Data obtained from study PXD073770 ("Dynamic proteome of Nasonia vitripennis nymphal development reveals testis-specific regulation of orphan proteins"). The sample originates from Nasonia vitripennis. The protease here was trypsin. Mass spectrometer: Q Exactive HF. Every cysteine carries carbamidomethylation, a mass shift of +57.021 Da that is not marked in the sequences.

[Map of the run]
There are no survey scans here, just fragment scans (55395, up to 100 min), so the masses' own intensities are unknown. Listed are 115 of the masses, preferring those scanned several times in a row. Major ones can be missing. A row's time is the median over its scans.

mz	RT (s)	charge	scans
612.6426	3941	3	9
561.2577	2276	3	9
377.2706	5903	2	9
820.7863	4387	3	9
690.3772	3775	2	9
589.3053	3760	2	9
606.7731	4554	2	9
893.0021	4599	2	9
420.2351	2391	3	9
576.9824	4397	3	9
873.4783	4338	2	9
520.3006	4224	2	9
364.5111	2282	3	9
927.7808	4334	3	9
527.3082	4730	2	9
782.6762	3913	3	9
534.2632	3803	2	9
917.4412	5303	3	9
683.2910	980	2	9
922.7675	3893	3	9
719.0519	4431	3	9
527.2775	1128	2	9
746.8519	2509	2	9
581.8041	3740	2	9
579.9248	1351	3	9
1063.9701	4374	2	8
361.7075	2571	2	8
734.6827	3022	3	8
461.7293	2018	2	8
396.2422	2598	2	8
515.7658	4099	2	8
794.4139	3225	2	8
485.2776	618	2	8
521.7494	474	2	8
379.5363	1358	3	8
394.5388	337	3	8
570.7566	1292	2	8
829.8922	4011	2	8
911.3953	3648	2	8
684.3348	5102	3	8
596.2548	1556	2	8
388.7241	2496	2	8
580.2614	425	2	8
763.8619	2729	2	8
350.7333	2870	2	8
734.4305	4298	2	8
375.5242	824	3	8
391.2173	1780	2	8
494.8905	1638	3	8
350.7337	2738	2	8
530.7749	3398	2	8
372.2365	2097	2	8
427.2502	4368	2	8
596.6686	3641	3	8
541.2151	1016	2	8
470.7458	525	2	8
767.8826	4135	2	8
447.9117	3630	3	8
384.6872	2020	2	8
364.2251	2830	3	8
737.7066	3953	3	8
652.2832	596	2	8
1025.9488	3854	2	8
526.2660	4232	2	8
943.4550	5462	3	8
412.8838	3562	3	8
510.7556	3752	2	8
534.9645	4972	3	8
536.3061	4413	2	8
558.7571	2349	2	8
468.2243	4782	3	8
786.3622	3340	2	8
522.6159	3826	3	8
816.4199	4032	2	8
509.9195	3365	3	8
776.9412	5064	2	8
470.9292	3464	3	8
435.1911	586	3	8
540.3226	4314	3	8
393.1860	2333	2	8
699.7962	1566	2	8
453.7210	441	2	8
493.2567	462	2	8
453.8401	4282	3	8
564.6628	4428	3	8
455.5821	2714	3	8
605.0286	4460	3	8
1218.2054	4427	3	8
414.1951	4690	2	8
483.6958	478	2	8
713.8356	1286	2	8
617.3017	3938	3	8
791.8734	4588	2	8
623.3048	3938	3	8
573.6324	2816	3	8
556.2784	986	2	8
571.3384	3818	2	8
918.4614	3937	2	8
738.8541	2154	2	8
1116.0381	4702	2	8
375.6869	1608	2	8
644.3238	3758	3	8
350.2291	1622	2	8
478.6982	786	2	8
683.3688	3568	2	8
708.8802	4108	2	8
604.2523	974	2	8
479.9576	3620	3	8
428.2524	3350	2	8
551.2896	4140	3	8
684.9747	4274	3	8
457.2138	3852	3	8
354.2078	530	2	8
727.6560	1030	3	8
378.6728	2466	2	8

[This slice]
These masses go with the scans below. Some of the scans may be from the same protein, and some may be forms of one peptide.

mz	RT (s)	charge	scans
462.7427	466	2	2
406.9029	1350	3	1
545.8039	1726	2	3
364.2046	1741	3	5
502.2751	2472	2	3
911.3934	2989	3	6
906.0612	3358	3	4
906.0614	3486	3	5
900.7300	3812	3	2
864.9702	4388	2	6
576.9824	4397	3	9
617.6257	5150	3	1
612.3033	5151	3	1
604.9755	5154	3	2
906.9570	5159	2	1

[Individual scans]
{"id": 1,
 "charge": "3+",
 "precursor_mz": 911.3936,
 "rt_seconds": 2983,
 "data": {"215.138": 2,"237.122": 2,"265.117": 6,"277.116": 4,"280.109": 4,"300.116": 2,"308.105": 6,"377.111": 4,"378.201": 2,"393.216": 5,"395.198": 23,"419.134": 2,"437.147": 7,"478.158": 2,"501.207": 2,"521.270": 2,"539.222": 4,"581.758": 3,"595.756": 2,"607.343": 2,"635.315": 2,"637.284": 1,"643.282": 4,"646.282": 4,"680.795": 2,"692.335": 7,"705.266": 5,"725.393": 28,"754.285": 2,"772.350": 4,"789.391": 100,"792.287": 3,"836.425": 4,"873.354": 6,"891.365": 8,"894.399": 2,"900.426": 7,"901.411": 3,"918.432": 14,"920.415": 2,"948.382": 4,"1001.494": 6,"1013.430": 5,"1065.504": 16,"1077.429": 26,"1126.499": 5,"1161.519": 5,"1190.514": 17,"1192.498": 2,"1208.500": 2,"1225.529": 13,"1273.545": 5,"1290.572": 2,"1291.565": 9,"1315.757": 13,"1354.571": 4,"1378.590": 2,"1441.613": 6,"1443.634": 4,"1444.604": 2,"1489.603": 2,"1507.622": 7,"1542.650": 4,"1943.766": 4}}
Assignments:
* 393.22 = y3 +M[Oxidation]VK
* 521.27 = y4 +Q
* 635.32 = y5 +N
* 692.34 = y6 +G
* 789.39 = y7 +P
* 395.20 = y7(2+)
* 918.43 = y8 +E
* 1065.50 = y9 +F
* 1225.53 = y10 +C
* 1354.57 = y11 +E
* 1441.61 = y12 +S
* 1542.65 = y13 +T
* 501.21 = b4
* 705.27 = b6 +GM[Oxidation]
* 792.29 = b7 +S
* 891.37 = b8 +V
* 948.38 = b9 +G
* 1077.43 = b10 +E
* 539.22 = b10(2+)
* 1190.51 = b11 +I
* 595.76 = b11(2+)
* 1291.57 = b12 +T
* 646.28 = b12(2+)
* 1378.59 = b13 +S
* 1507.62 = b14 +E
* 1943.77 = b17 +CFE
* 725.39 = y7-64
* 900.43 = y8-18
* 901.41 = y8-17
* 1208.50 = y10-17
* 1290.57 = y11-64
* 873.35 = b8-18
* 1013.43 = b10-64
* 1273.55 = b12-18
* 637.28 = b12-18(2+)
* 680.80 = b13-18(2+)
* 1443.63 = b14-64
* 1489.60 = b14-18
* 215.14 = int(IT)
* 277.12 = int(FE)
* 280.11 = int(CF-28)
* 308.11 = int(CF)
* 377.11 = int(SEC)
* 419.13 = int(ECF-18)
* 437.15 = int(ECF)
* 478.16 = int(TSEC)
* 643.28 = int(PGNQM[Oxidation]V)
Hits:
1) AYHEGM[Oxidation]SVGEITSECFEPGNQM[Oxidation]VK, probability 99%

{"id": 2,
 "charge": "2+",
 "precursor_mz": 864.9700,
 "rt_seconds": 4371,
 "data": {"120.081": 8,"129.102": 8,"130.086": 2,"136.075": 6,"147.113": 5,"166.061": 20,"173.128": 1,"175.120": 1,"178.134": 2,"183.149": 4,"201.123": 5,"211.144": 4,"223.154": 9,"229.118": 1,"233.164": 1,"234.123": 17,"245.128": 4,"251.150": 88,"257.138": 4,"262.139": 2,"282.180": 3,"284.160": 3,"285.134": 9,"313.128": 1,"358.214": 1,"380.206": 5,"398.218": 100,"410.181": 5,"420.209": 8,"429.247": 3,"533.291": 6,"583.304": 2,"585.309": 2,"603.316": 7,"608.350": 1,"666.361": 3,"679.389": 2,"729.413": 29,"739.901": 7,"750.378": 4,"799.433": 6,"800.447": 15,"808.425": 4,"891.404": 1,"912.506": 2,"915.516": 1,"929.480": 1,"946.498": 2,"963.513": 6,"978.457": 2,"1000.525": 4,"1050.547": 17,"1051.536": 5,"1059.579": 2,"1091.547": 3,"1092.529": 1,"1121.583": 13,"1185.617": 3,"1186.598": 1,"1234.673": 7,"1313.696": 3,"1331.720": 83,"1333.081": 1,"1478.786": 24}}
Assignments:
* 147.11 = y1 +K
* 262.14 = y2 +D
* 420.21 = y4 +SA
* 533.29 = y5 +I
* 729.41 = y7 +PV
* 800.45 = y8 +A
* 963.51 = y9 +Y
* 1050.55 = y10 +S
* 1121.58 = y11 +A
* 1234.67 = y12 +L
* 1331.72 = y13 +P
* 666.36 = y13(2+)
* 1478.79 = y14 +F
* 739.90 = y14(2+)
* 808.43 = y15(2+) +H
* 251.15 = b2 +IH
* 398.22 = b3 +F
* 608.35 = b5 +PL
* 679.39 = b6 +A
* 929.48 = b8 +SY
* 1000.53 = b9 +A
* 129.10 = y1-18
* 130.09 = y1-17
* 1313.70 = y13-18
* 380.21 = b3-18
* 223.15 = a2
* 173.13 = int(IS-28)
* 183.15 = int(PL-28)
* 201.12 = int(IS)
* 211.14 = int(PL)
* 245.13 = int(FP)
* 257.14 = int(HF-28)
* 282.18 = int(PLA)
* 285.13 = int(HF)
* 358.21 = int(FPL)
* 429.25 = int(FPLA)
* 583.30 = int(PVISAD)
* 603.32 = int(PLASYA)
* 120.08 = imm F
* 136.08 = imm Y
Hits:
1) IHFPLASYAPVISADK, probability 99%

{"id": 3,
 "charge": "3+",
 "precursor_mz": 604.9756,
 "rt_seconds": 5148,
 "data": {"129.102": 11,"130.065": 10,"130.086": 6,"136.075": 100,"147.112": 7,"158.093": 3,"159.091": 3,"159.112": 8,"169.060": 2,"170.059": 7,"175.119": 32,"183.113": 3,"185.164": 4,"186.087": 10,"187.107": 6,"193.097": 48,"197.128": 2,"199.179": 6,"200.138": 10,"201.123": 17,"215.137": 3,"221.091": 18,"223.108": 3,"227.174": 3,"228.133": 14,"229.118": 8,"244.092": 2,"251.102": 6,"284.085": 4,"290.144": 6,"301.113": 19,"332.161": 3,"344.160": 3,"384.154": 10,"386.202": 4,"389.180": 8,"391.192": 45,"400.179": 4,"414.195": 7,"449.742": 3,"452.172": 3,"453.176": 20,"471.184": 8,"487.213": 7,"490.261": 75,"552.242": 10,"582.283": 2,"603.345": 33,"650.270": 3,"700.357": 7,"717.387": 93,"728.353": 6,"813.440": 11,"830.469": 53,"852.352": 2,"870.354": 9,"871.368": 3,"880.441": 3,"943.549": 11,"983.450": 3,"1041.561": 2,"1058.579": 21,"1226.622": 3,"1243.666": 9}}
Assignments:
* 175.12 = y1 +R
* 290.14 = y2 +D
* 391.19 = y3 +T
* 490.26 = y4 +V
* 603.35 = y5 +L
* 717.39 = y6 +N
* 830.47 = y7 +I
* 943.55 = y8 +I
* 1058.58 = y9 +D
* 1243.67 = y11 +GQ
* 221.09 = b2 +GY
* 384.15 = b3 +Y
* 471.18 = b4 +S
* 870.35 = b8
* 983.45 = b9 +I
* 158.09 = y1-17
* 700.36 = y6-17
* 813.44 = y7-17
* 1041.56 = y9-17
* 1226.62 = y11-17
* 453.18 = b4-18
* 552.24 = b5-18
* 852.35 = b8-18
* 193.10 = a2
* 159.11 = int(SV-28)
* 183.11 = int(VT-18)
* 186.09 = int(GQ)
* 187.11 = int(SV)
* 199.18 = int(II-28)
* 200.14 = int(IN-28)
* 201.12 = int(VT)
* 223.11 = int(YS-28)
* 227.17 = int(II)
* 228.13 = int(IN)
* 229.12 = int(DI)
* 244.09 = int(QD)
* 251.10 = int(YS)
* 301.11 = int(GQD)
* 400.18 = int(VGQD)
* 414.20 = int(GQDI)
* 136.08 = imm Y
Hits:
1) GYYSVGQDIINLVTDR, probability 99%

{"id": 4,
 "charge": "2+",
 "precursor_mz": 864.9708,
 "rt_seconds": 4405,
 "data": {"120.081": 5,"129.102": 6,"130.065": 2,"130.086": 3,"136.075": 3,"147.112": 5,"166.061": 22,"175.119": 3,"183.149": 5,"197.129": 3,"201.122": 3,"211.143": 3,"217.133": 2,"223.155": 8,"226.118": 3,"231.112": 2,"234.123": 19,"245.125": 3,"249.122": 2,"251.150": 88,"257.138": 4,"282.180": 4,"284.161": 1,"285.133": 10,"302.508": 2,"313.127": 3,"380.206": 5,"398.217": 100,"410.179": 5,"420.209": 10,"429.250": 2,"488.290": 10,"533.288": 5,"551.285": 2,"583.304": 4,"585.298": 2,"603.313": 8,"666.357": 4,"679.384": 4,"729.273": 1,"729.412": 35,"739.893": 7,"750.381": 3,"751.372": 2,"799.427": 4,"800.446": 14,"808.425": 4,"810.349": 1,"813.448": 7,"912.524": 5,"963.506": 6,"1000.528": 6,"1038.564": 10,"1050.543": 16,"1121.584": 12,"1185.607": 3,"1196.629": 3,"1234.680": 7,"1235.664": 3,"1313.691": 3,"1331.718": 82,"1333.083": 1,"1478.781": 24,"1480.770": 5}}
Same precursor as scan 2. The peaks in common include that scan's y10, y11, y12, y13, y13(2+), y14, y14(2+) and y15(2+).
Assignments:
* 147.11 = y1 +K
* 420.21 = y4 +SAD
* 533.29 = y5 +I
* 729.41 = y7 +PV
* 800.45 = y8 +A
* 963.51 = y9 +Y
* 1050.54 = y10 +S
* 1121.58 = y11 +A
* 1234.68 = y12 +L
* 1331.72 = y13 +P
* 666.36 = y13(2+)
* 1478.78 = y14 +F
* 739.89 = y14(2+)
* 808.43 = y15(2+) +H
* 251.15 = b2 +IH
* 398.22 = b3 +F
* 679.38 = b6 +PLA
* 1000.53 = b9 +SYA
* 1196.63 = b11 +PV
* 129.10 = y1-18
* 130.09 = y1-17
* 1313.69 = y13-18
* 799.43 = y15-18(2+)
* 380.21 = b3-18
* 223.16 = a2
* 183.15 = int(PL-28)
* 197.13 = int(PV)
* 201.12 = int(IS)
* 211.14 = int(PL)
* 217.13 = int(FP-28)
* 245.13 = int(FP)
* 257.14 = int(HF-28)
* 282.18 = int(PLA)
* 285.13 = int(HF)
* 429.25 = int(FPLA)
* 583.30 = int(PVISAD)
* 603.31 = int(PLASYA)
* 120.08 = imm F
* 136.08 = imm Y
Hits:
1) IHFPLASYAPVISADK, probability 99%

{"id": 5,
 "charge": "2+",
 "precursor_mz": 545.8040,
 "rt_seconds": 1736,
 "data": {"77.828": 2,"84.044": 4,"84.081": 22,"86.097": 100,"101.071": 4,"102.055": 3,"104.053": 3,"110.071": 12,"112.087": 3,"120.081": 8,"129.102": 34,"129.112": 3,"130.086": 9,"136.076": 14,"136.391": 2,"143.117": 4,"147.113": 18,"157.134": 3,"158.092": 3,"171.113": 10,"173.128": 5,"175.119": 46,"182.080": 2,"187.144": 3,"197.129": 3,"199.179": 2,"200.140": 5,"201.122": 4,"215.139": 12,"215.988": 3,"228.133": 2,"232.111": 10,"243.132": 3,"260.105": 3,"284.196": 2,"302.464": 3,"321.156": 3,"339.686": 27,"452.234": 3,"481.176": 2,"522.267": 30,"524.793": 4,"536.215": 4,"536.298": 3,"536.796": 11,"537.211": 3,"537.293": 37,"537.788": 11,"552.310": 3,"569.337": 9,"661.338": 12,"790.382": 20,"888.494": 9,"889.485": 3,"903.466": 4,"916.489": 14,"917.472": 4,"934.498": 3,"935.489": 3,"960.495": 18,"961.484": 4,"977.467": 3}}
Assignments:
* 175.12 = y1 +R
* 522.27 = y4 +PSY
* 339.69 = y5(2+) +R
* 171.11 = b2 +LG
* 284.20 = b3 +I
* 569.34 = b5 +ER
* 916.49 = b8 +PSY
* 158.09 = y1-17
* 321.16 = y2-17
* 661.34 = y5-17
* 790.38 = y6-17
* 903.47 = y7-17
* 452.23 = y7-17(2+)
* 960.50 = y8-17
* 552.31 = b5-17
* 143.12 = a2
* 888.49 = a8
* 536.80 = precursor-18(2+)
* 537.29 = precursor-17(2+)
* 215.14 = int(IE-28)
* 243.13 = int(IE)
* 84.04 = imm E-18
* 86.10 = imm L/I
* 102.06 = imm E
* 112.09 = imm R-17
* 129.11 = imm R
* 136.08 = imm Y
Hits:
1) LGIERPSYR, probability 95%

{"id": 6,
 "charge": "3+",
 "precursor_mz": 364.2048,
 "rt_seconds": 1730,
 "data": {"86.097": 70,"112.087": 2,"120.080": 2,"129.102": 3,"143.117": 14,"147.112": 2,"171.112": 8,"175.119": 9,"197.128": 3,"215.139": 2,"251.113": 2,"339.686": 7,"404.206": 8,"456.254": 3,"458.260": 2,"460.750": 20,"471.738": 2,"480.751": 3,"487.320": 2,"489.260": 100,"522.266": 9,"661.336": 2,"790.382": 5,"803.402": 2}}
The same neutral mass as scan 5, at another charge and at about the same time. Shared peaks include scan 5's b2, y1, y4 and y5(2+).
Assignments:
* 175.12 = y1 +R
* 522.27 = y4 +PSY
* 339.69 = y5(2+) +R
* 404.21 = y6(2+) +E
* 460.75 = y7(2+) +I
* 489.26 = y8(2+) +G
* 171.11 = b2 +LG
* 661.34 = y5-17
* 790.38 = y6-17
* 480.75 = y8-17(2+)
* 143.12 = a2
* 456.25 = int(GIER)
* 86.10 = imm L/I
* 112.09 = imm R-17
Hits:
1) LGIERPSYR, probability 99%

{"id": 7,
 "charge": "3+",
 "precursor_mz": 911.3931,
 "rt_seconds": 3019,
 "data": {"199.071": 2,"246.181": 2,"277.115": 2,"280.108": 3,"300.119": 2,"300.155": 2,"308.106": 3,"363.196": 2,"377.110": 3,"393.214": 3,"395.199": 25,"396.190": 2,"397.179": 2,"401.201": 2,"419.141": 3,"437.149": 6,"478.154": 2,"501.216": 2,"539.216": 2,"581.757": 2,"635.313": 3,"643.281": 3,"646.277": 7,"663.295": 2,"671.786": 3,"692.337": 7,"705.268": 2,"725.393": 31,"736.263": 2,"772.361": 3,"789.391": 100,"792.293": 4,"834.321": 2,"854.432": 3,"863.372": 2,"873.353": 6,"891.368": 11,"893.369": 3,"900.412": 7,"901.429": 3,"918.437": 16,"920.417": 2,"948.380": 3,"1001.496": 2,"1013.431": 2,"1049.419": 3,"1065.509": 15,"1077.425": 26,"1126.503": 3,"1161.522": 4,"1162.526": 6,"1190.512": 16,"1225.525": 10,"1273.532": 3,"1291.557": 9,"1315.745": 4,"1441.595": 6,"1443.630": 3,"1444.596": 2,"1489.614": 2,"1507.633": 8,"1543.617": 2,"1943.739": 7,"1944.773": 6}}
Same precursor as scan 1. The peaks in common include that scan's y5, y6, y7, y7(2+), y8, y9, y10 and y12.
Assignments:
* 246.18 = y2 +VK
* 393.21 = y3 +M[Oxidation]
* 635.31 = y5 +NQ
* 692.34 = y6 +G
* 789.39 = y7 +P
* 395.20 = y7(2+)
* 918.44 = y8 +E
* 1065.51 = y9 +F
* 1225.53 = y10 +C
* 1441.60 = y12 +SE
* 501.22 = b4
* 705.27 = b6 +GM[Oxidation]
* 792.29 = b7 +S
* 891.37 = b8 +V
* 948.38 = b9 +G
* 1077.43 = b10 +E
* 539.22 = b10(2+)
* 1190.51 = b11 +I
* 1291.56 = b12 +T
* 646.28 = b12(2+)
* 1507.63 = b14 +SE
* 834.32 = b15(2+) +C
* 1049.42 = b19(2+)
* 725.39 = y7-64
* 772.36 = y7-17
* 363.20 = y7-64(2+)
* 854.43 = y8-64
* 900.41 = y8-18
* 1001.50 = y9-64
* 873.35 = b8-18
* 1013.43 = b10-64
* 1273.53 = b12-18
* 1443.63 = b14-64
* 1489.61 = b14-18
* 863.37 = a8
* 277.12 = int(FE)
* 280.11 = int(CF-28)
* 300.16 = int(GEI)
* 308.11 = int(CF)
* 377.11 = int(SEC)
* 397.18 = int(PGNQ)
* 401.20 = int(GEIT)
* 437.15 = int(ECF)
* 643.28 = int(PGNQM[Oxidation]V)
Hits:
1) AYHEGM[Oxidation]SVGEITSECFEPGNQM[Oxidation]VK, probability 99%

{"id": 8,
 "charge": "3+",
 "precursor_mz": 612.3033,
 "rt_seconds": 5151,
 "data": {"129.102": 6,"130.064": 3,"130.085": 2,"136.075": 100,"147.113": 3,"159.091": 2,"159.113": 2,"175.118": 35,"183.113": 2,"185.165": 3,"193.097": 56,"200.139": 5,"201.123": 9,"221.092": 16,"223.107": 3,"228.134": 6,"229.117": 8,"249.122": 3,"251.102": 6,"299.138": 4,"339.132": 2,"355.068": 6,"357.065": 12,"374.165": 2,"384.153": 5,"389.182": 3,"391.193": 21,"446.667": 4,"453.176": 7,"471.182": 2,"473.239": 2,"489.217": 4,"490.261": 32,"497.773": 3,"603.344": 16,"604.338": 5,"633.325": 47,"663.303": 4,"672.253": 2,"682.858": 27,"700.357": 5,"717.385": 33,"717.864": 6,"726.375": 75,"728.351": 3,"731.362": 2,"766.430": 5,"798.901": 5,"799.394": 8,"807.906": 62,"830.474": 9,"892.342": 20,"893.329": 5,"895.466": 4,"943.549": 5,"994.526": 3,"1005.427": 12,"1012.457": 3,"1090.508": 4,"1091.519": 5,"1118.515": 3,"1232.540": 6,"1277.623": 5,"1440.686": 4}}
Compared with scan 3, the neutral mass is about 21.98 Da heavier. The peaks in common include that scan's b4, y1, y3, y4, y5, y6, y7 and y8. Moved by the same mass: scan 3's b8 to 892.34, b9 to 1005.43.
Assignments:
* 175.12 = y1 +R
* 391.19 = y3 +TD
* 490.26 = y4 +V
* 603.34 = y5 +L
* 717.39 = y6 +N
* 830.47 = y7 +I
* 943.55 = y8 +I
* 633.33 = y11(2+) +GQD[Cation:Na]
* 682.86 = y12(2+) +V
* 726.38 = y13(2+) +S
* 807.91 = y14(2+) +Y
* 221.09 = b2 +GY
* 384.15 = b3 +Y
* 471.18 = b4 +S
* 892.34 = b8
* 1005.43 = b9 +I
* 1118.52 = b10 +I
* 374.17 = y3-17
* 473.24 = y4-17
* 700.36 = y6-17
* 717.86 = y13-17(2+)
* 798.90 = y14-18(2+)
* 799.39 = y14-17(2+)
* 453.18 = b4-18
* 193.10 = a2
* 1090.51 = a10
* 183.11 = int(VT-18)
* 200.14 = int(IN-28)
* 201.12 = int(VT)
* 223.11 = int(YS-28)
* 228.13 = int(IN)
* 251.10 = int(YS)
* 136.08 = imm Y
Hits:
1) GYYSVGQDIINLVTDR with a sodium ion in place of a proton (+21.982 Da) (unlocalised), probability 90%

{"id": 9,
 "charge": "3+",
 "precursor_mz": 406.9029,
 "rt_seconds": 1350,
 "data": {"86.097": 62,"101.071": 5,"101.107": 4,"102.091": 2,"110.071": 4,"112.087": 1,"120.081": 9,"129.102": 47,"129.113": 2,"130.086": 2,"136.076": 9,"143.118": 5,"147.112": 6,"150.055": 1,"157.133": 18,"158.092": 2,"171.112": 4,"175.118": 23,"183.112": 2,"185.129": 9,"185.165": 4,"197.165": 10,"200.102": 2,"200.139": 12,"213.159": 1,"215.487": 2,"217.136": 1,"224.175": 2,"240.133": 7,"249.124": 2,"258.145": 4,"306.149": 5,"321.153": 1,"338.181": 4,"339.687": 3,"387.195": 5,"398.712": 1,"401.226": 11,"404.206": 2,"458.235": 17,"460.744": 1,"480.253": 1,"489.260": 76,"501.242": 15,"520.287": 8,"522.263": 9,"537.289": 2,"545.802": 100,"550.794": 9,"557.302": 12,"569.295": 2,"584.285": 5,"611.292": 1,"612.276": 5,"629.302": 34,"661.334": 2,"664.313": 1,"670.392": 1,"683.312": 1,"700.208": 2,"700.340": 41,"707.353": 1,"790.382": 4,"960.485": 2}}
Relative to scan 5, the neutral mass is about 128.09 Da heavier. Recurring here: scan 5's y1, y4 and y5(2+).
Assignments:
* 175.12 = y1 +R
* 338.18 = y2 +Y
* 522.26 = y4 +PS
* 339.69 = y5(2+) +R
* 404.21 = y6(2+) +E
* 460.74 = y7(2+) +I
* 489.26 = y8(2+) +G
* 545.80 = y9(2+) +L
* 158.09 = y1-17
* 321.15 = y2-17
* 661.33 = y5-17
* 790.38 = y6-17
* 960.49 = y8-17
* 480.25 = y8-18(2+)
* 537.29 = y9-17(2+)
* 224.18 = b2-18
* 101.11 = a1
* 401.23 = precursor-17(3+)
* 143.12 = int(LG-28)
* 171.11 = int(LG)
* 86.10 = imm L/I
* 112.09 = imm R-17
* 129.11 = imm R
* 136.08 = imm Y
Hits:
1) KLGIERPSYR, probability 99%
Likely co-fragmented peptide: GSLVAPDR (2+), giving b3 258.15, y3 387.20, y4 458.24, y5 557.30

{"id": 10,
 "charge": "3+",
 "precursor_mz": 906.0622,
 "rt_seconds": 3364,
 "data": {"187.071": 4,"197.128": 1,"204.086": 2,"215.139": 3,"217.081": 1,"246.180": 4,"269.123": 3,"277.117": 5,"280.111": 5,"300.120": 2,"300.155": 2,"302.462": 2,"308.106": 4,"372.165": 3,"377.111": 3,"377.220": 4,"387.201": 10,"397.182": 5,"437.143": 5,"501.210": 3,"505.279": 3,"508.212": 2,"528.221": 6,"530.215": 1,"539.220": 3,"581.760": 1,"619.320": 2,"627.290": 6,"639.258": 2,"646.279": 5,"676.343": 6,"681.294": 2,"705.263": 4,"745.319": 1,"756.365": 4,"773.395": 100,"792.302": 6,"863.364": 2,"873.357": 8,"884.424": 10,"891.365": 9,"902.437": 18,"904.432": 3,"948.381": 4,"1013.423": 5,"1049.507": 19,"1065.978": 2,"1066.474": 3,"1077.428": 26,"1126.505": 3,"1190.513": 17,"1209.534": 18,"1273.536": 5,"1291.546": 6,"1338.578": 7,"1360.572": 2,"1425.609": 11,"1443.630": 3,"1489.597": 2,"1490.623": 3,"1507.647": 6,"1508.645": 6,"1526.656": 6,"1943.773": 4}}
Against scan 7, the neutral mass is about 15.99 Da lighter. Recurring here: scan 7's b7, b8, b9, b10, b10(2+), b11, b12(2+) and y2. Shifted by that mass, divided by the ion's charge: scan 7's y3 to 377.22, y5 to 619.32, y6 to 676.34, y7 to 773.40, y7(2+) to 387.20.
Assignments:
* 246.18 = y2 +VK
* 377.22 = y3 +M
* 505.28 = y4 +Q
* 619.32 = y5 +N
* 676.34 = y6 +G
* 773.40 = y7 +P
* 387.20 = y7(2+)
* 902.44 = y8 +E
* 1049.51 = y9 +F
* 1209.53 = y10 +C
* 1338.58 = y11 +E
* 1425.61 = y12 +S
* 1526.66 = y13 +T
* 372.17 = b3 +AYH
* 501.21 = b4 +E
* 705.26 = b6 +GM[Oxidation]
* 792.30 = b7 +S
* 891.37 = b8 +V
* 948.38 = b9 +G
* 1077.43 = b10 +E
* 539.22 = b10(2+)
* 1190.51 = b11 +I
* 646.28 = b12(2+) +T
* 1943.77 = b17
* 756.37 = y7-17
* 884.42 = y8-18
* 1508.65 = y13-18
* 873.36 = b8-18
* 1013.42 = b10-64
* 530.22 = b10-18(2+)
* 1360.57 = b13-18
* 1443.63 = b14-64
* 745.32 = b14-18(2+)
* 863.36 = a8
* 187.07 = int(EG)
* 197.13 = int(IT-18)
* 215.14 = int(IT)
* 217.08 = int(SE)
* 269.12 = int(PGN)
* 277.12 = int(FE)
* 280.11 = int(CF-28)
* 300.16 = int(GEI)
* 308.11 = int(CF)
* 377.11 = int(SEC)
* 397.18 = int(PGNQ)
* 528.22 = int(PGNQM)
* 627.29 = int(PGNQMV)
Hits:
1) AYHEGM[Oxidation]SVGEITSECFEPGNQMVK, probability 99%

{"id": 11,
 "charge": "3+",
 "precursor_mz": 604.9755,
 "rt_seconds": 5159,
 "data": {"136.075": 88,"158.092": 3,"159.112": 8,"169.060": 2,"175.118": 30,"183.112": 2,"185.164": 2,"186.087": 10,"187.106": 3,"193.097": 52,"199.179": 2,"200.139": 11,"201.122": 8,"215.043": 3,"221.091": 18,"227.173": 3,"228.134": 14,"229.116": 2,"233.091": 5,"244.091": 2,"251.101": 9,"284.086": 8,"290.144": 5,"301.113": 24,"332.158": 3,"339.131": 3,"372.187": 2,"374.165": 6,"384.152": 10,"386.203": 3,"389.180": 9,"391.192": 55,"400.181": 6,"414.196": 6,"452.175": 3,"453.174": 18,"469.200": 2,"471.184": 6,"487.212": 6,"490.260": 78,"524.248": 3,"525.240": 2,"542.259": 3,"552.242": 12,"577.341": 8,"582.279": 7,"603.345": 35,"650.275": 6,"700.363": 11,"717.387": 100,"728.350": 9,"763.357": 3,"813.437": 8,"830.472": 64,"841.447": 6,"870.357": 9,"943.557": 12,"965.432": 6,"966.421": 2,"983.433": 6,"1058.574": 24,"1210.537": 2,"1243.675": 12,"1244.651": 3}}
The same precursor as scan 3 and at about the same time. Shared peaks include scan 3's y3, y4, y5, y6, y7, y8, y9 and y11.
Assignments:
* 175.12 = y1 +R
* 290.14 = y2 +D
* 391.19 = y3 +T
* 490.26 = y4 +V
* 603.35 = y5 +L
* 717.39 = y6 +N
* 830.47 = y7 +I
* 943.56 = y8 +I
* 1058.57 = y9 +D
* 1243.68 = y11 +GQ
* 221.09 = b2 +GY
* 384.15 = b3 +Y
* 471.18 = b4 +S
* 870.36 = b8
* 983.43 = b9 +I
* 158.09 = y1-17
* 374.17 = y3-17
* 700.36 = y6-17
* 813.44 = y7-17
* 453.17 = b4-18
* 552.24 = b5-18
* 965.43 = b9-18
* 966.42 = b9-17
* 193.10 = a2
* 159.11 = int(SV-28)
* 183.11 = int(VT-18)
* 186.09 = int(GQ)
* 187.11 = int(SV)
* 199.18 = int(II-28)
* 200.14 = int(IN-28)
* 201.12 = int(VT)
* 227.17 = int(II)
* 228.13 = int(IN)
* 229.12 = int(DI)
* 233.09 = int(YS-18)
* 244.09 = int(QD)
* 251.10 = int(YS)
* 301.11 = int(GQD)
* 372.19 = int(SVGQ)
* 400.18 = int(VGQD)
* 414.20 = int(GQDI)
* 136.08 = imm Y
Hits:
1) GYYSVGQDIINLVTDR, probability 99%

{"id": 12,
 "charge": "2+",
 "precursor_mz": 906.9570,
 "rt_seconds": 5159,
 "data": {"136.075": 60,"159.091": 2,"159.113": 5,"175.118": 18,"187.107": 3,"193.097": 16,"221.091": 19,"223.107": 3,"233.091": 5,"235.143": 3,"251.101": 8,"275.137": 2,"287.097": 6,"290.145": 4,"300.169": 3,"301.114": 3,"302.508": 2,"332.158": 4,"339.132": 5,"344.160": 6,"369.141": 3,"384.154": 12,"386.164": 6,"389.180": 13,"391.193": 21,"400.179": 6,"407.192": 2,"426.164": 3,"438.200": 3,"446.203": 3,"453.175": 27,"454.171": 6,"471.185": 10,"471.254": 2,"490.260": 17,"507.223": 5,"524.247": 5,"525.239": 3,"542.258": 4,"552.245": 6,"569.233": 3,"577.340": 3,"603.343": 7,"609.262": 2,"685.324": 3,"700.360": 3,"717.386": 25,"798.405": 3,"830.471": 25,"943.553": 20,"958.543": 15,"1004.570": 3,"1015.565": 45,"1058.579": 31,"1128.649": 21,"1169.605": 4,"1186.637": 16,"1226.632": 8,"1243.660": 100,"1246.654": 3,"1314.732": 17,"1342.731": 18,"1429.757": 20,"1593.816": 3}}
The same neutral mass as scan 11, in a different charge state and at about the same time. Recurring here: that scan's y3, y4, y5, y6, y7, y8, y9 and y11.
Assignments:
* 175.12 = y1 +R
* 290.15 = y2 +D
* 391.19 = y3 +T
* 490.26 = y4 +V
* 603.34 = y5 +L
* 717.39 = y6 +N
* 830.47 = y7 +I
* 943.55 = y8 +I
* 1058.58 = y9 +D
* 1186.64 = y10 +Q
* 1243.66 = y11 +G
* 1342.73 = y12 +V
* 1429.76 = y13 +S
* 221.09 = b2 +GY
* 384.15 = b3 +Y
* 471.19 = b4 +S
* 700.36 = y6-17
* 1169.61 = y10-17
* 1226.63 = y11-17
* 453.18 = b4-18
* 552.25 = b5-18
* 609.26 = b6-18
* 193.10 = a2
* 159.11 = int(SV-28)
* 187.11 = int(SV)
* 223.11 = int(YS-28)
* 233.09 = int(YS-18)
* 251.10 = int(YS)
* 301.11 = int(GQD)
* 400.18 = int(VGQD)
* 407.19 = int(YSVG)
* 136.08 = imm Y
Hits:
1) GYYSVGQDIINLVTDR, probability 99%

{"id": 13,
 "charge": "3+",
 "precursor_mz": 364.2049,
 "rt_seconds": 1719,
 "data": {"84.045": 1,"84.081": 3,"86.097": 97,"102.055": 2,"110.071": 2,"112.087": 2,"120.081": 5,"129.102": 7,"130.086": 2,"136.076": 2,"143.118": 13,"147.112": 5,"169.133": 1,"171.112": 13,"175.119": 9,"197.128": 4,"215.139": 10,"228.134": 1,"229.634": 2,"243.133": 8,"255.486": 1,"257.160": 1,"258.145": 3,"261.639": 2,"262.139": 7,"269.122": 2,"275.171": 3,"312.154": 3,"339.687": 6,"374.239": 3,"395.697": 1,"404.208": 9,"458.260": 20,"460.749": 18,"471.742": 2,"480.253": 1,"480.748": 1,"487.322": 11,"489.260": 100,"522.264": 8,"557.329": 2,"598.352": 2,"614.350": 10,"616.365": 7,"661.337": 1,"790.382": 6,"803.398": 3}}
The same precursor as scan 6 and at about the same time. Recurring here: that scan's b2, y1, y4, y5(2+), y6(2+), y7(2+) and y8(2+).
Assignments:
* 175.12 = y1 +R
* 522.26 = y4 +PSY
* 261.64 = y4(2+)
* 339.69 = y5(2+) +R
* 404.21 = y6(2+) +E
* 460.75 = y7(2+) +I
* 489.26 = y8(2+) +G
* 171.11 = b2 +LG
* 661.34 = y5-17
* 790.38 = y6-17
* 395.70 = y6-17(2+)
* 480.25 = y8-18(2+)
* 480.75 = y8-17(2+)
* 143.12 = a2
* 215.14 = int(IE-28)
* 243.13 = int(IE)
* 84.05 = imm E-18
* 86.10 = imm L/I
* 102.06 = imm E
* 112.09 = imm R-17
* 136.08 = imm Y
Hits:
1) LGIERPSYR, probability 99%

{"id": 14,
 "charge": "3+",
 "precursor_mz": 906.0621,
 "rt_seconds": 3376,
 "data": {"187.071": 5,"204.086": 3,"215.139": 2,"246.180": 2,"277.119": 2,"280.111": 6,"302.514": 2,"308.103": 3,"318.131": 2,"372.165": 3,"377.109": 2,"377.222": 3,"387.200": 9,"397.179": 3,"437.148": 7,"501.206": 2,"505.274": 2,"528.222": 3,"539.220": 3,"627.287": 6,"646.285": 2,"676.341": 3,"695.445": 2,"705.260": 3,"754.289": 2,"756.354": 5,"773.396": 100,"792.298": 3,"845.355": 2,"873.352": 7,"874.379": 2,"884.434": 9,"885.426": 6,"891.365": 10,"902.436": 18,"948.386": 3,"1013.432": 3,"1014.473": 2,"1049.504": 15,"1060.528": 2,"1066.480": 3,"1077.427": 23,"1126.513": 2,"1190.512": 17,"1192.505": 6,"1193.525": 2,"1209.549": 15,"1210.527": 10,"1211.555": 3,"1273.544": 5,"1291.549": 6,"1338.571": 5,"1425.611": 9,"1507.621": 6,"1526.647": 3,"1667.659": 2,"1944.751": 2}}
The same precursor as scan 10 and at about the same time. The peaks in common include scan 10's y7, y7(2+), y8, y9, y10, y11, y12 and y13.
Assignments:
* 246.18 = y2 +VK
* 377.22 = y3 +M
* 505.27 = y4 +Q
* 676.34 = y6 +GN
* 773.40 = y7 +P
* 387.20 = y7(2+)
* 902.44 = y8 +E
* 1049.50 = y9 +F
* 1209.55 = y10 +C
* 1338.57 = y11 +E
* 1425.61 = y12 +S
* 1526.65 = y13 +T
* 372.17 = b3 +AYH
* 501.21 = b4 +E
* 705.26 = b6 +GM[Oxidation]
* 792.30 = b7 +S
* 891.37 = b8 +V
* 948.39 = b9 +G
* 1077.43 = b10 +E
* 539.22 = b10(2+)
* 1190.51 = b11 +I
* 1291.55 = b12 +T
* 646.29 = b12(2+)
* 1507.62 = b14 +SE
* 1667.66 = b15 +C
* 884.43 = y8-18
* 1192.51 = y10-17
* 873.35 = b8-18
* 1013.43 = b10-64
* 1126.51 = b11-64
* 1273.54 = b12-18
* 187.07 = int(EG)
* 215.14 = int(IT)
* 277.12 = int(FE)
* 280.11 = int(CF-28)
* 308.10 = int(CF)
* 377.11 = int(SEC)
* 397.18 = int(PGNQ)
* 437.15 = int(ECF)
* 528.22 = int(PGNQM)
* 627.29 = int(PGNQMV)
Hits:
1) AYHEGM[Oxidation]SVGEITSECFEPGNQMVK, probability 99%

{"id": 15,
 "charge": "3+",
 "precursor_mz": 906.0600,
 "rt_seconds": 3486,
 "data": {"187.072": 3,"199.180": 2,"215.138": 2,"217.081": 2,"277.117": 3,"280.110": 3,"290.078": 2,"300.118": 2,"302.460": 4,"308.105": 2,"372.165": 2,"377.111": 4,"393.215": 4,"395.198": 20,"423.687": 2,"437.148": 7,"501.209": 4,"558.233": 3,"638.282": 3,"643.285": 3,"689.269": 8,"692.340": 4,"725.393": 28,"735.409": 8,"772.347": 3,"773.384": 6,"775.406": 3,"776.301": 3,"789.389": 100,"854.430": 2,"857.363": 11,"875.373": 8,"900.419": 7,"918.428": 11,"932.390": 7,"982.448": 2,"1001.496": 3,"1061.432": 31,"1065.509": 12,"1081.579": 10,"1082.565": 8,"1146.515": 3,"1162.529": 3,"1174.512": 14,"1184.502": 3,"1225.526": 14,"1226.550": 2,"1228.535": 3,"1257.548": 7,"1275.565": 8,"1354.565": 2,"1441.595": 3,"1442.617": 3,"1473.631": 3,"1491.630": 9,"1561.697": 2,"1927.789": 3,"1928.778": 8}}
Compared with scan 7, the neutral mass is about 16.00 Da lighter. The peaks in common include that scan's y3, y6, y7, y7(2+), y8, y9, y10 and y12. Moved by the same mass: scan 7's b6 to 689.27, b7 to 776.30, b8 to 875.37, b9 to 932.39, b10 to 1061.43.
Assignments:
* 393.22 = y3 +M[Oxidation]VK
* 692.34 = y6 +GNQ
* 789.39 = y7 +P
* 395.20 = y7(2+)
* 918.43 = y8 +E
* 1065.51 = y9 +F
* 1225.53 = y10 +C
* 1354.57 = y11 +E
* 1441.60 = y12 +S
* 372.17 = b3 +AYH
* 501.21 = b4 +E
* 558.23 = b5 +G
* 689.27 = b6 +M
* 776.30 = b7 +S
* 875.37 = b8 +V
* 932.39 = b9 +G
* 1061.43 = b10 +E
* 1174.51 = b11 +I
* 1275.57 = b12 +T
* 638.28 = b12(2+)
* 1491.63 = b14 +SE
* 1927.79 = b17 +CFE
* 725.39 = y7-64
* 854.43 = y8-64
* 900.42 = y8-18
* 1001.50 = y9-64
* 857.36 = b8-18
* 1257.55 = b12-18
* 1473.63 = b14-18
* 1146.52 = a11
* 187.07 = int(EG)
* 215.14 = int(IT)
* 217.08 = int(SE)
* 277.12 = int(FE)
* 280.11 = int(CF-28)
* 290.08 = int(EC)
* 308.11 = int(CF)
* 377.11 = int(SEC)
* 437.15 = int(ECF)
* 643.29 = int(PGNQM[Oxidation]V)
Hits:
1) AYHEGMSVGEITSECFEPGNQM[Oxidation]VK, probability 99%

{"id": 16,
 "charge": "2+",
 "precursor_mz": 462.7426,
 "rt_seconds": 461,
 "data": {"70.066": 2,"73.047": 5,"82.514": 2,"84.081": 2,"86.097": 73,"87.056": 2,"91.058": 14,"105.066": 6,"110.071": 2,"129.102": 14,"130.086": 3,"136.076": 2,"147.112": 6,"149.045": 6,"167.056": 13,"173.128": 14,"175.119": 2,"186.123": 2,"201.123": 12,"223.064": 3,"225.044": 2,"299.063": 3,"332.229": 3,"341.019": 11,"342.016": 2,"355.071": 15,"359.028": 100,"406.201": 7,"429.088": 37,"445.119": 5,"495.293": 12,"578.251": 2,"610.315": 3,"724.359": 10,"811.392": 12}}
Assignments:
* 147.11 = y1 +K
* 332.23 = y3 +GK
* 495.29 = y4 +Y
* 610.32 = y5 +D
* 724.36 = y6 +N
* 811.39 = y7 +S
* 406.20 = y7(2+)
* 201.12 = b2 +LS
* 129.10 = y1-18
* 130.09 = y1-17
* 173.13 = a2
* 84.08 = imm K-17
* 86.10 = imm L/I
* 87.06 = imm N
* 136.08 = imm Y
Hits:
1) LSNDYGKK, probability 99%

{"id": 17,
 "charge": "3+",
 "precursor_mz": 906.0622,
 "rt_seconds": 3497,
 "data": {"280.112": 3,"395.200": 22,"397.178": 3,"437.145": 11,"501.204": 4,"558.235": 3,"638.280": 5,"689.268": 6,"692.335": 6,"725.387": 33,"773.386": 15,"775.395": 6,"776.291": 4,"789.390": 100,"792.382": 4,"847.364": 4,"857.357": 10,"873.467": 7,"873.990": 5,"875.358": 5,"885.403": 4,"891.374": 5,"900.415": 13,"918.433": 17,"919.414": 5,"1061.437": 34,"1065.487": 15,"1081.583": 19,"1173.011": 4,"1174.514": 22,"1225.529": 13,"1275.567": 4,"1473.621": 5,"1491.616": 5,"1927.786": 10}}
Same precursor as scan 15 and at about the same time. Recurring here: that scan's b14, b17, y6, y7, y7(2+), y8, y9 and y10.
Assignments:
* 692.34 = y6
* 789.39 = y7 +P
* 395.20 = y7(2+)
* 918.43 = y8 +E
* 1065.49 = y9 +F
* 1225.53 = y10 +C
* 1173.01 = y21(2+)
* 501.20 = b4
* 558.24 = b5 +G
* 689.27 = b6 +M
* 776.29 = b7 +S
* 875.36 = b8 +V
* 1061.44 = b10 +GE
* 1174.51 = b11 +I
* 1275.57 = b12 +T
* 638.28 = b12(2+)
* 1491.62 = b14 +SE
* 1927.79 = b17 +CFE
* 725.39 = y7-64
* 900.42 = y8-18
* 857.36 = b8-18
* 1473.62 = b14-18
* 397.18 = int(PGNQ)
* 437.15 = int(ECF)
Hits:
1) AYHEGMSVGEITSECFEPGNQM[Oxidation]VK, probability 99%

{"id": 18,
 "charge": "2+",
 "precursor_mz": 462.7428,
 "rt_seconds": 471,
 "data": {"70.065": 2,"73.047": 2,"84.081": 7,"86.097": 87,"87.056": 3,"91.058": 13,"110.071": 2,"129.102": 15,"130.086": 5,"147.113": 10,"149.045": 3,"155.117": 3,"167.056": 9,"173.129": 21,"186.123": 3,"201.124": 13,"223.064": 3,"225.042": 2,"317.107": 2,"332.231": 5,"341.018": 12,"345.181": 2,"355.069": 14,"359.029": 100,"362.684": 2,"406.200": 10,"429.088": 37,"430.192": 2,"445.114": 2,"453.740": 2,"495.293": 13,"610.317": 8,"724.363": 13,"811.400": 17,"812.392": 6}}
The same precursor as scan 16 and at about the same time. The peaks in common include that scan's b2, y1, y3, y4, y5, y6, y7 and y7(2+).
Assignments:
* 147.11 = y1 +K
* 332.23 = y3 +GK
* 495.29 = y4 +Y
* 610.32 = y5 +D
* 724.36 = y6 +N
* 362.68 = y6(2+)
* 811.40 = y7 +S
* 406.20 = y7(2+)
* 201.12 = b2 +LS
* 430.19 = b4 +ND
* 129.10 = y1-18
* 130.09 = y1-17
* 173.13 = a2
* 453.74 = precursor-18(2+)
* 186.12 = int(GK)
* 317.11 = int(SND)
* 84.08 = imm K-17
* 86.10 = imm L/I
* 87.06 = imm N
Hits:
1) LSNDYGKK, probability 99%

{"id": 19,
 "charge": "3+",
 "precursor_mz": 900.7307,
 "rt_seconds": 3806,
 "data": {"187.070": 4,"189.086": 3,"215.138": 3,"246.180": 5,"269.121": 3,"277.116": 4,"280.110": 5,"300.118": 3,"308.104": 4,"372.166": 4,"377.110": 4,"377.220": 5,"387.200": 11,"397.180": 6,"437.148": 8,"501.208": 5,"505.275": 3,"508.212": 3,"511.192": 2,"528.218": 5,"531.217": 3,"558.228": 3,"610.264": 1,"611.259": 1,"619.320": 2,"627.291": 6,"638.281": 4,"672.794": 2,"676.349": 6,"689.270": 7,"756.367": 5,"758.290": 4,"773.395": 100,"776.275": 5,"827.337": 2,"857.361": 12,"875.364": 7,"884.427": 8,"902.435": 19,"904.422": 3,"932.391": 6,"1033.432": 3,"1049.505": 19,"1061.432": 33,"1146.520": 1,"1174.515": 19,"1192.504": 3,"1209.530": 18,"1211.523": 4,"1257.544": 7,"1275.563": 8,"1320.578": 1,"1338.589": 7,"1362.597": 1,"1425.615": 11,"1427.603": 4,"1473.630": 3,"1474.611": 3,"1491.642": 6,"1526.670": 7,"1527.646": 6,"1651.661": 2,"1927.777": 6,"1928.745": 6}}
Against scan 15, the neutral mass is about 15.99 Da lighter. Recurring here: that scan's b8, b9, b10, b11, b12, b12(2+), b14 and b17. Shifted by that mass, divided by the ion's charge: scan 15's y3 to 377.22, y6 to 676.35, y7 to 773.40, y7(2+) to 387.20, y8 to 902.44.
Assignments:
* 246.18 = y2 +VK
* 377.22 = y3 +M
* 505.28 = y4 +Q
* 619.32 = y5 +N
* 676.35 = y6 +G
* 773.40 = y7 +P
* 387.20 = y7(2+)
* 902.44 = y8 +E
* 1049.51 = y9 +F
* 1209.53 = y10 +C
* 1338.59 = y11 +E
* 1425.62 = y12 +S
* 1526.67 = y13 +T
* 372.17 = b3 +AYH
* 501.21 = b4 +E
* 558.23 = b5 +G
* 689.27 = b6 +M
* 875.36 = b8 +SV
* 932.39 = b9 +G
* 1061.43 = b10 +E
* 531.22 = b10(2+)
* 1174.52 = b11 +I
* 1275.56 = b12 +T
* 638.28 = b12(2+)
* 1362.60 = b13 +S
* 1491.64 = b14 +E
* 1651.66 = b15 +C
* 1927.78 = b17 +FE
* 756.37 = y7-17
* 884.43 = y8-18
* 1192.50 = y10-17
* 1320.58 = y11-18
* 758.29 = b7-18
* 857.36 = b8-18
* 1257.54 = b12-18
* 672.79 = b13-18(2+)
* 1473.63 = b14-18
* 1033.43 = a10
* 1146.52 = a11
* 187.07 = int(EG)
* 189.09 = int(TS)
* 215.14 = int(IT)
* 269.12 = int(PGN)
* 277.12 = int(FE)
* 280.11 = int(CF-28)
* 308.10 = int(CF)
* 377.11 = int(SEC)
* 397.18 = int(PGNQ)
* 437.15 = int(ECF)
* 528.22 = int(PGNQM)
* 627.29 = int(PGNQMV)
Hits:
1) AYHEGMSVGEITSECFEPGNQMVK, probability 99%

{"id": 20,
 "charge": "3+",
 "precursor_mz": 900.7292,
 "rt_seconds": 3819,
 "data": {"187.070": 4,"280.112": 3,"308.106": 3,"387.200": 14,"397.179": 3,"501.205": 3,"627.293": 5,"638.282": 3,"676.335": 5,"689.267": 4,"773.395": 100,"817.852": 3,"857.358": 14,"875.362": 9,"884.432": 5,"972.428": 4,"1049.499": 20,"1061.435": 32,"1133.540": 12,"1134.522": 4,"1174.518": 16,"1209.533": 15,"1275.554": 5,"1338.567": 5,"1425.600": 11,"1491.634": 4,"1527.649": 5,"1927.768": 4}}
Same precursor as scan 19 and at about the same time. Recurring here: that scan's b17, y6, y7, y7(2+), y9, y10, y11 and y12.
Assignments:
* 676.34 = y6
* 773.40 = y7 +P
* 387.20 = y7(2+)
* 1049.50 = y9 +FE
* 1209.53 = y10 +C
* 1338.57 = y11 +E
* 1425.60 = y12 +S
* 501.21 = b4
* 689.27 = b6 +GM
* 875.36 = b8 +SV
* 1061.44 = b10 +GE
* 1174.52 = b11 +I
* 1275.55 = b12 +T
* 638.28 = b12(2+)
* 1491.63 = b14 +SE
* 1927.77 = b17 +CFE
* 884.43 = y8-18
* 857.36 = b8-18
* 187.07 = int(EG)
* 308.11 = int(CF)
* 397.18 = int(PGNQ)
Hits:
1) AYHEGMSVGEITSECFEPGNQMVK, probability 90%

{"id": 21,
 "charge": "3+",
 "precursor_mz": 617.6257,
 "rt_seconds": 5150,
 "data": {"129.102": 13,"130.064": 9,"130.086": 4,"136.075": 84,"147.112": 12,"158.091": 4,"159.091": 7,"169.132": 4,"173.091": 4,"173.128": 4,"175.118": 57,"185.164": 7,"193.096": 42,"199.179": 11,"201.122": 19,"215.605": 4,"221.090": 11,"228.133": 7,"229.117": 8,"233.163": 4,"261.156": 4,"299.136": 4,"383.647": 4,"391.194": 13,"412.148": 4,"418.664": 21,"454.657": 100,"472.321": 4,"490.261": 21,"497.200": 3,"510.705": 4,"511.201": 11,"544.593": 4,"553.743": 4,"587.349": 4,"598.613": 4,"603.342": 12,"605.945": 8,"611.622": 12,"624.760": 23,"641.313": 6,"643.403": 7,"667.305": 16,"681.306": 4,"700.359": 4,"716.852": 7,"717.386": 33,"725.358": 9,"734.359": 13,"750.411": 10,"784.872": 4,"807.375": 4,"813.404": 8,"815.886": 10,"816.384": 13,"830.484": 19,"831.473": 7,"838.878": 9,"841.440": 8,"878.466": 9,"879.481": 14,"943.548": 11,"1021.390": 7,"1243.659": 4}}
Relative to scan 3, this peptide measures about 37.95 Da heavier. Shared peaks include scan 3's b2, y1, y3, y4, y5, y6, y7 and y8. Moved by the same mass: scan 3's b9 to 1021.39.
Assignments:
* 175.12 = y1 +R
* 391.19 = y3 +TD
* 490.26 = y4 +V
* 603.34 = y5 +L
* 717.39 = y6 +N
* 830.48 = y7 +I
* 943.55 = y8 +I
* 641.31 = y11(2+) +GQD[Cation:Ca]
* 734.36 = y13(2+) +SV
* 815.89 = y14(2+) +Y
* 598.61 = y15(3+) +Y
* 221.09 = b2 +GY
* 1021.39 = b9
* 158.09 = y1-17
* 700.36 = y6-17
* 725.36 = y13-18(2+)
* 807.38 = y14-17(2+)
* 193.10 = a2
* 611.62 = precursor-18(3+)
* 173.13 = int(VT-28)
* 201.12 = int(VT)
* 228.13 = int(IN)
* 136.08 = imm Y
* 816.38 = y14(2+) iso1
Hits:
1) GYYSVGQDIINLVTDR with a calcium ion in place of two protons (+37.947 Da); the site is not settled, probability 90%

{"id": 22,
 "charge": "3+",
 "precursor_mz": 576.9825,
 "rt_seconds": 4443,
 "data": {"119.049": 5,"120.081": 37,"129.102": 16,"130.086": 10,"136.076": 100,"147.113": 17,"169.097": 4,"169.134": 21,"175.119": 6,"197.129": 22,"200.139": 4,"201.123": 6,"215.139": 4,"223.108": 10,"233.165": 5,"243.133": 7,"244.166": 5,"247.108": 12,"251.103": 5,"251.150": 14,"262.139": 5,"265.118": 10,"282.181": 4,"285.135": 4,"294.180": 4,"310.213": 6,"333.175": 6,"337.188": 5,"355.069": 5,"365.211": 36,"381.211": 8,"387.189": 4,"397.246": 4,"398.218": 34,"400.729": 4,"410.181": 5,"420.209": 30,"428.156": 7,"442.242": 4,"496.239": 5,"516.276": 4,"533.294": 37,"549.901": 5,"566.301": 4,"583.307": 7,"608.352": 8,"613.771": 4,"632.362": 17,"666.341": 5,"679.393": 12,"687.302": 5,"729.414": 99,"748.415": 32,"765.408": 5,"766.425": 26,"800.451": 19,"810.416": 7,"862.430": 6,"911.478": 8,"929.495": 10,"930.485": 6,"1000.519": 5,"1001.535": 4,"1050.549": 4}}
Same neutral mass as scan 2, at another charge. Recurring here: scan 2's b9, y1, y2, y4, y5, y7, y8 and y10.
Assignments:
* 147.11 = y1 +K
* 262.14 = y2 +D
* 333.18 = y3 +A
* 420.21 = y4 +S
* 533.29 = y5 +I
* 632.36 = y6 +V
* 729.41 = y7 +P
* 365.21 = y7(2+)
* 800.45 = y8 +A
* 400.73 = y8(2+)
* 1050.55 = y10 +SY
* 251.15 = b2 +IH
* 398.22 = b3 +F
* 608.35 = b5 +PL
* 679.39 = b6 +A
* 766.43 = b7 +S
* 929.50 = b8 +Y
* 1000.52 = b9 +A
* 129.10 = y1-18
* 130.09 = y1-17
* 748.42 = b7-18
* 911.48 = b8-18
* 169.10 = int(AP)
* 169.13 = int(PV-28)
* 197.13 = int(PV)
* 201.12 = int(IS)
* 223.11 = int(SY-28)
* 251.10 = int(SY)
* 282.18 = int(PLA)
* 285.14 = int(HF)
* 310.21 = int(PVI)
* 387.19 = int(ISAD)
* 397.25 = int(PVIS)
* 583.31 = int(PVISAD)
* 120.08 = imm F
* 136.08 = imm Y
Hits:
1) IHFPLASYAPVISADK, probability 99%

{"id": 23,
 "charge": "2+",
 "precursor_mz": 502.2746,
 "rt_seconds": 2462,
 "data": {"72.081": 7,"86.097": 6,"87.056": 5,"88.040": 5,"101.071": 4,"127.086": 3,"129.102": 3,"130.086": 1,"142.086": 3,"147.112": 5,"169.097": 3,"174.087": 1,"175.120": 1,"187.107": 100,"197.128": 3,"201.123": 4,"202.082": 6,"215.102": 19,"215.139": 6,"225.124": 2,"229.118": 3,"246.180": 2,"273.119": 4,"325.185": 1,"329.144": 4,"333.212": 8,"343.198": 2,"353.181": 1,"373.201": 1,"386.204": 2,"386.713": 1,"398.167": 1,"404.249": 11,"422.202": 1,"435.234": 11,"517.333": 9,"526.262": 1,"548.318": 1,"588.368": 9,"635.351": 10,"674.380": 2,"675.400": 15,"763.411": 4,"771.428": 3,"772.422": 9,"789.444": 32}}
Assignments:
* 147.11 = y1 +K
* 246.18 = y2 +V
* 333.21 = y3 +S
* 404.25 = y4 +A
* 517.33 = y5 +I
* 588.37 = y6 +A
* 675.40 = y7 +S
* 789.44 = y8 +N
* 215.10 = b2 +DV
* 329.14 = b3 +N
* 129.10 = y1-18
* 130.09 = y1-17
* 771.43 = y8-18
* 772.42 = y8-17
* 386.71 = y8-17(2+)
* 398.17 = b4-18
* 88.04 = a1
* 187.11 = a2
* 174.09 = int(NS-28)
* 202.08 = int(NS)
* 273.12 = int(NSA)
* 343.20 = int(SAIA)
* 386.20 = int(NSAI)
* 72.08 = imm V
* 86.10 = imm L/I
* 87.06 = imm N
Hits:
1) DVNSAIASVK, probability 99%
Likely co-fragmented peptide: ELQSLPYR (2+), giving y1 175.12, y3 435.23, y4 548.32, y5 635.35, y6 763.41

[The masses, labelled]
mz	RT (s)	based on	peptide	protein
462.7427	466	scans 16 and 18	LSNDYGKK	Tubulin alpha chain (A0A7M7QFQ4)
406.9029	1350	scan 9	KLGIERPSYR	Tubulin alpha chain (A0A7M7QFQ4)
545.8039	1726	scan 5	LGIERPSYR	Tubulin alpha chain (A0A7M7QFQ4)
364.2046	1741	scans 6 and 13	LGIERPSYR	Tubulin alpha chain (A0A7M7QFQ4)
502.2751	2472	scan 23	DVNSAIASVK	Tubulin alpha chain (A0A7M7QFQ4)
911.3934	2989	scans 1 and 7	AYHEGM[Oxidation]SVGEITSECFEPGNQM[Oxidation]VK	Tubulin alpha chain (A0A7M7QFQ4)
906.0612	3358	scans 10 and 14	AYHEGM[Oxidation]SVGEITSECFEPGNQMVK	Tubulin alpha chain (A0A7M7QFQ4)
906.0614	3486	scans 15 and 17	AYHEGMSVGEITSECFEPGNQM[Oxidation]VK	Tubulin alpha chain (A0A7M7QFQ4)
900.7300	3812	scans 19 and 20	AYHEGMSVGEITSECFEPGNQMVK	Tubulin alpha chain (A0A7M7QFQ4)
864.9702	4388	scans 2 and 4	IHFPLASYAPVISADK	Tubulin alpha chain (A0A7M7QFQ4)
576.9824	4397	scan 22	IHFPLASYAPVISADK	Tubulin alpha chain (A0A7M7QFQ4)
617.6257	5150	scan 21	GYYSVGQDIINLVTDR plus a calcium ion in place of two protons (+37.947 Da), site not determined	Tubulin alpha chain (A0A7M7QFQ4)
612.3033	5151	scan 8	GYYSVGQDIINLVTDR and a sodium ion in place of a proton (+21.982 Da), position not fixed by the fragments	Tubulin alpha chain (A0A7M7QFQ4)
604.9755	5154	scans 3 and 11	GYYSVGQDIINLVTDR	Tubulin alpha chain (A0A7M7QFQ4)
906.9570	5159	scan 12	GYYSVGQDIINLVTDR	Tubulin alpha chain (A0A7M7QFQ4)

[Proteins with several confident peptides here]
- Scans 1, 2, 3, 4, 5, 6, 7, 8, 9, 10, 11, 12, 13, 14, 15, 16, 17, 18, 19, 20, 21, 22 and 23: 7 peptides of Tubulin alpha chain (A0A7M7QFQ4). These scans cover residues 105-120, 156-163, 215-224, 264-303 and 326-335 of its 447 residues.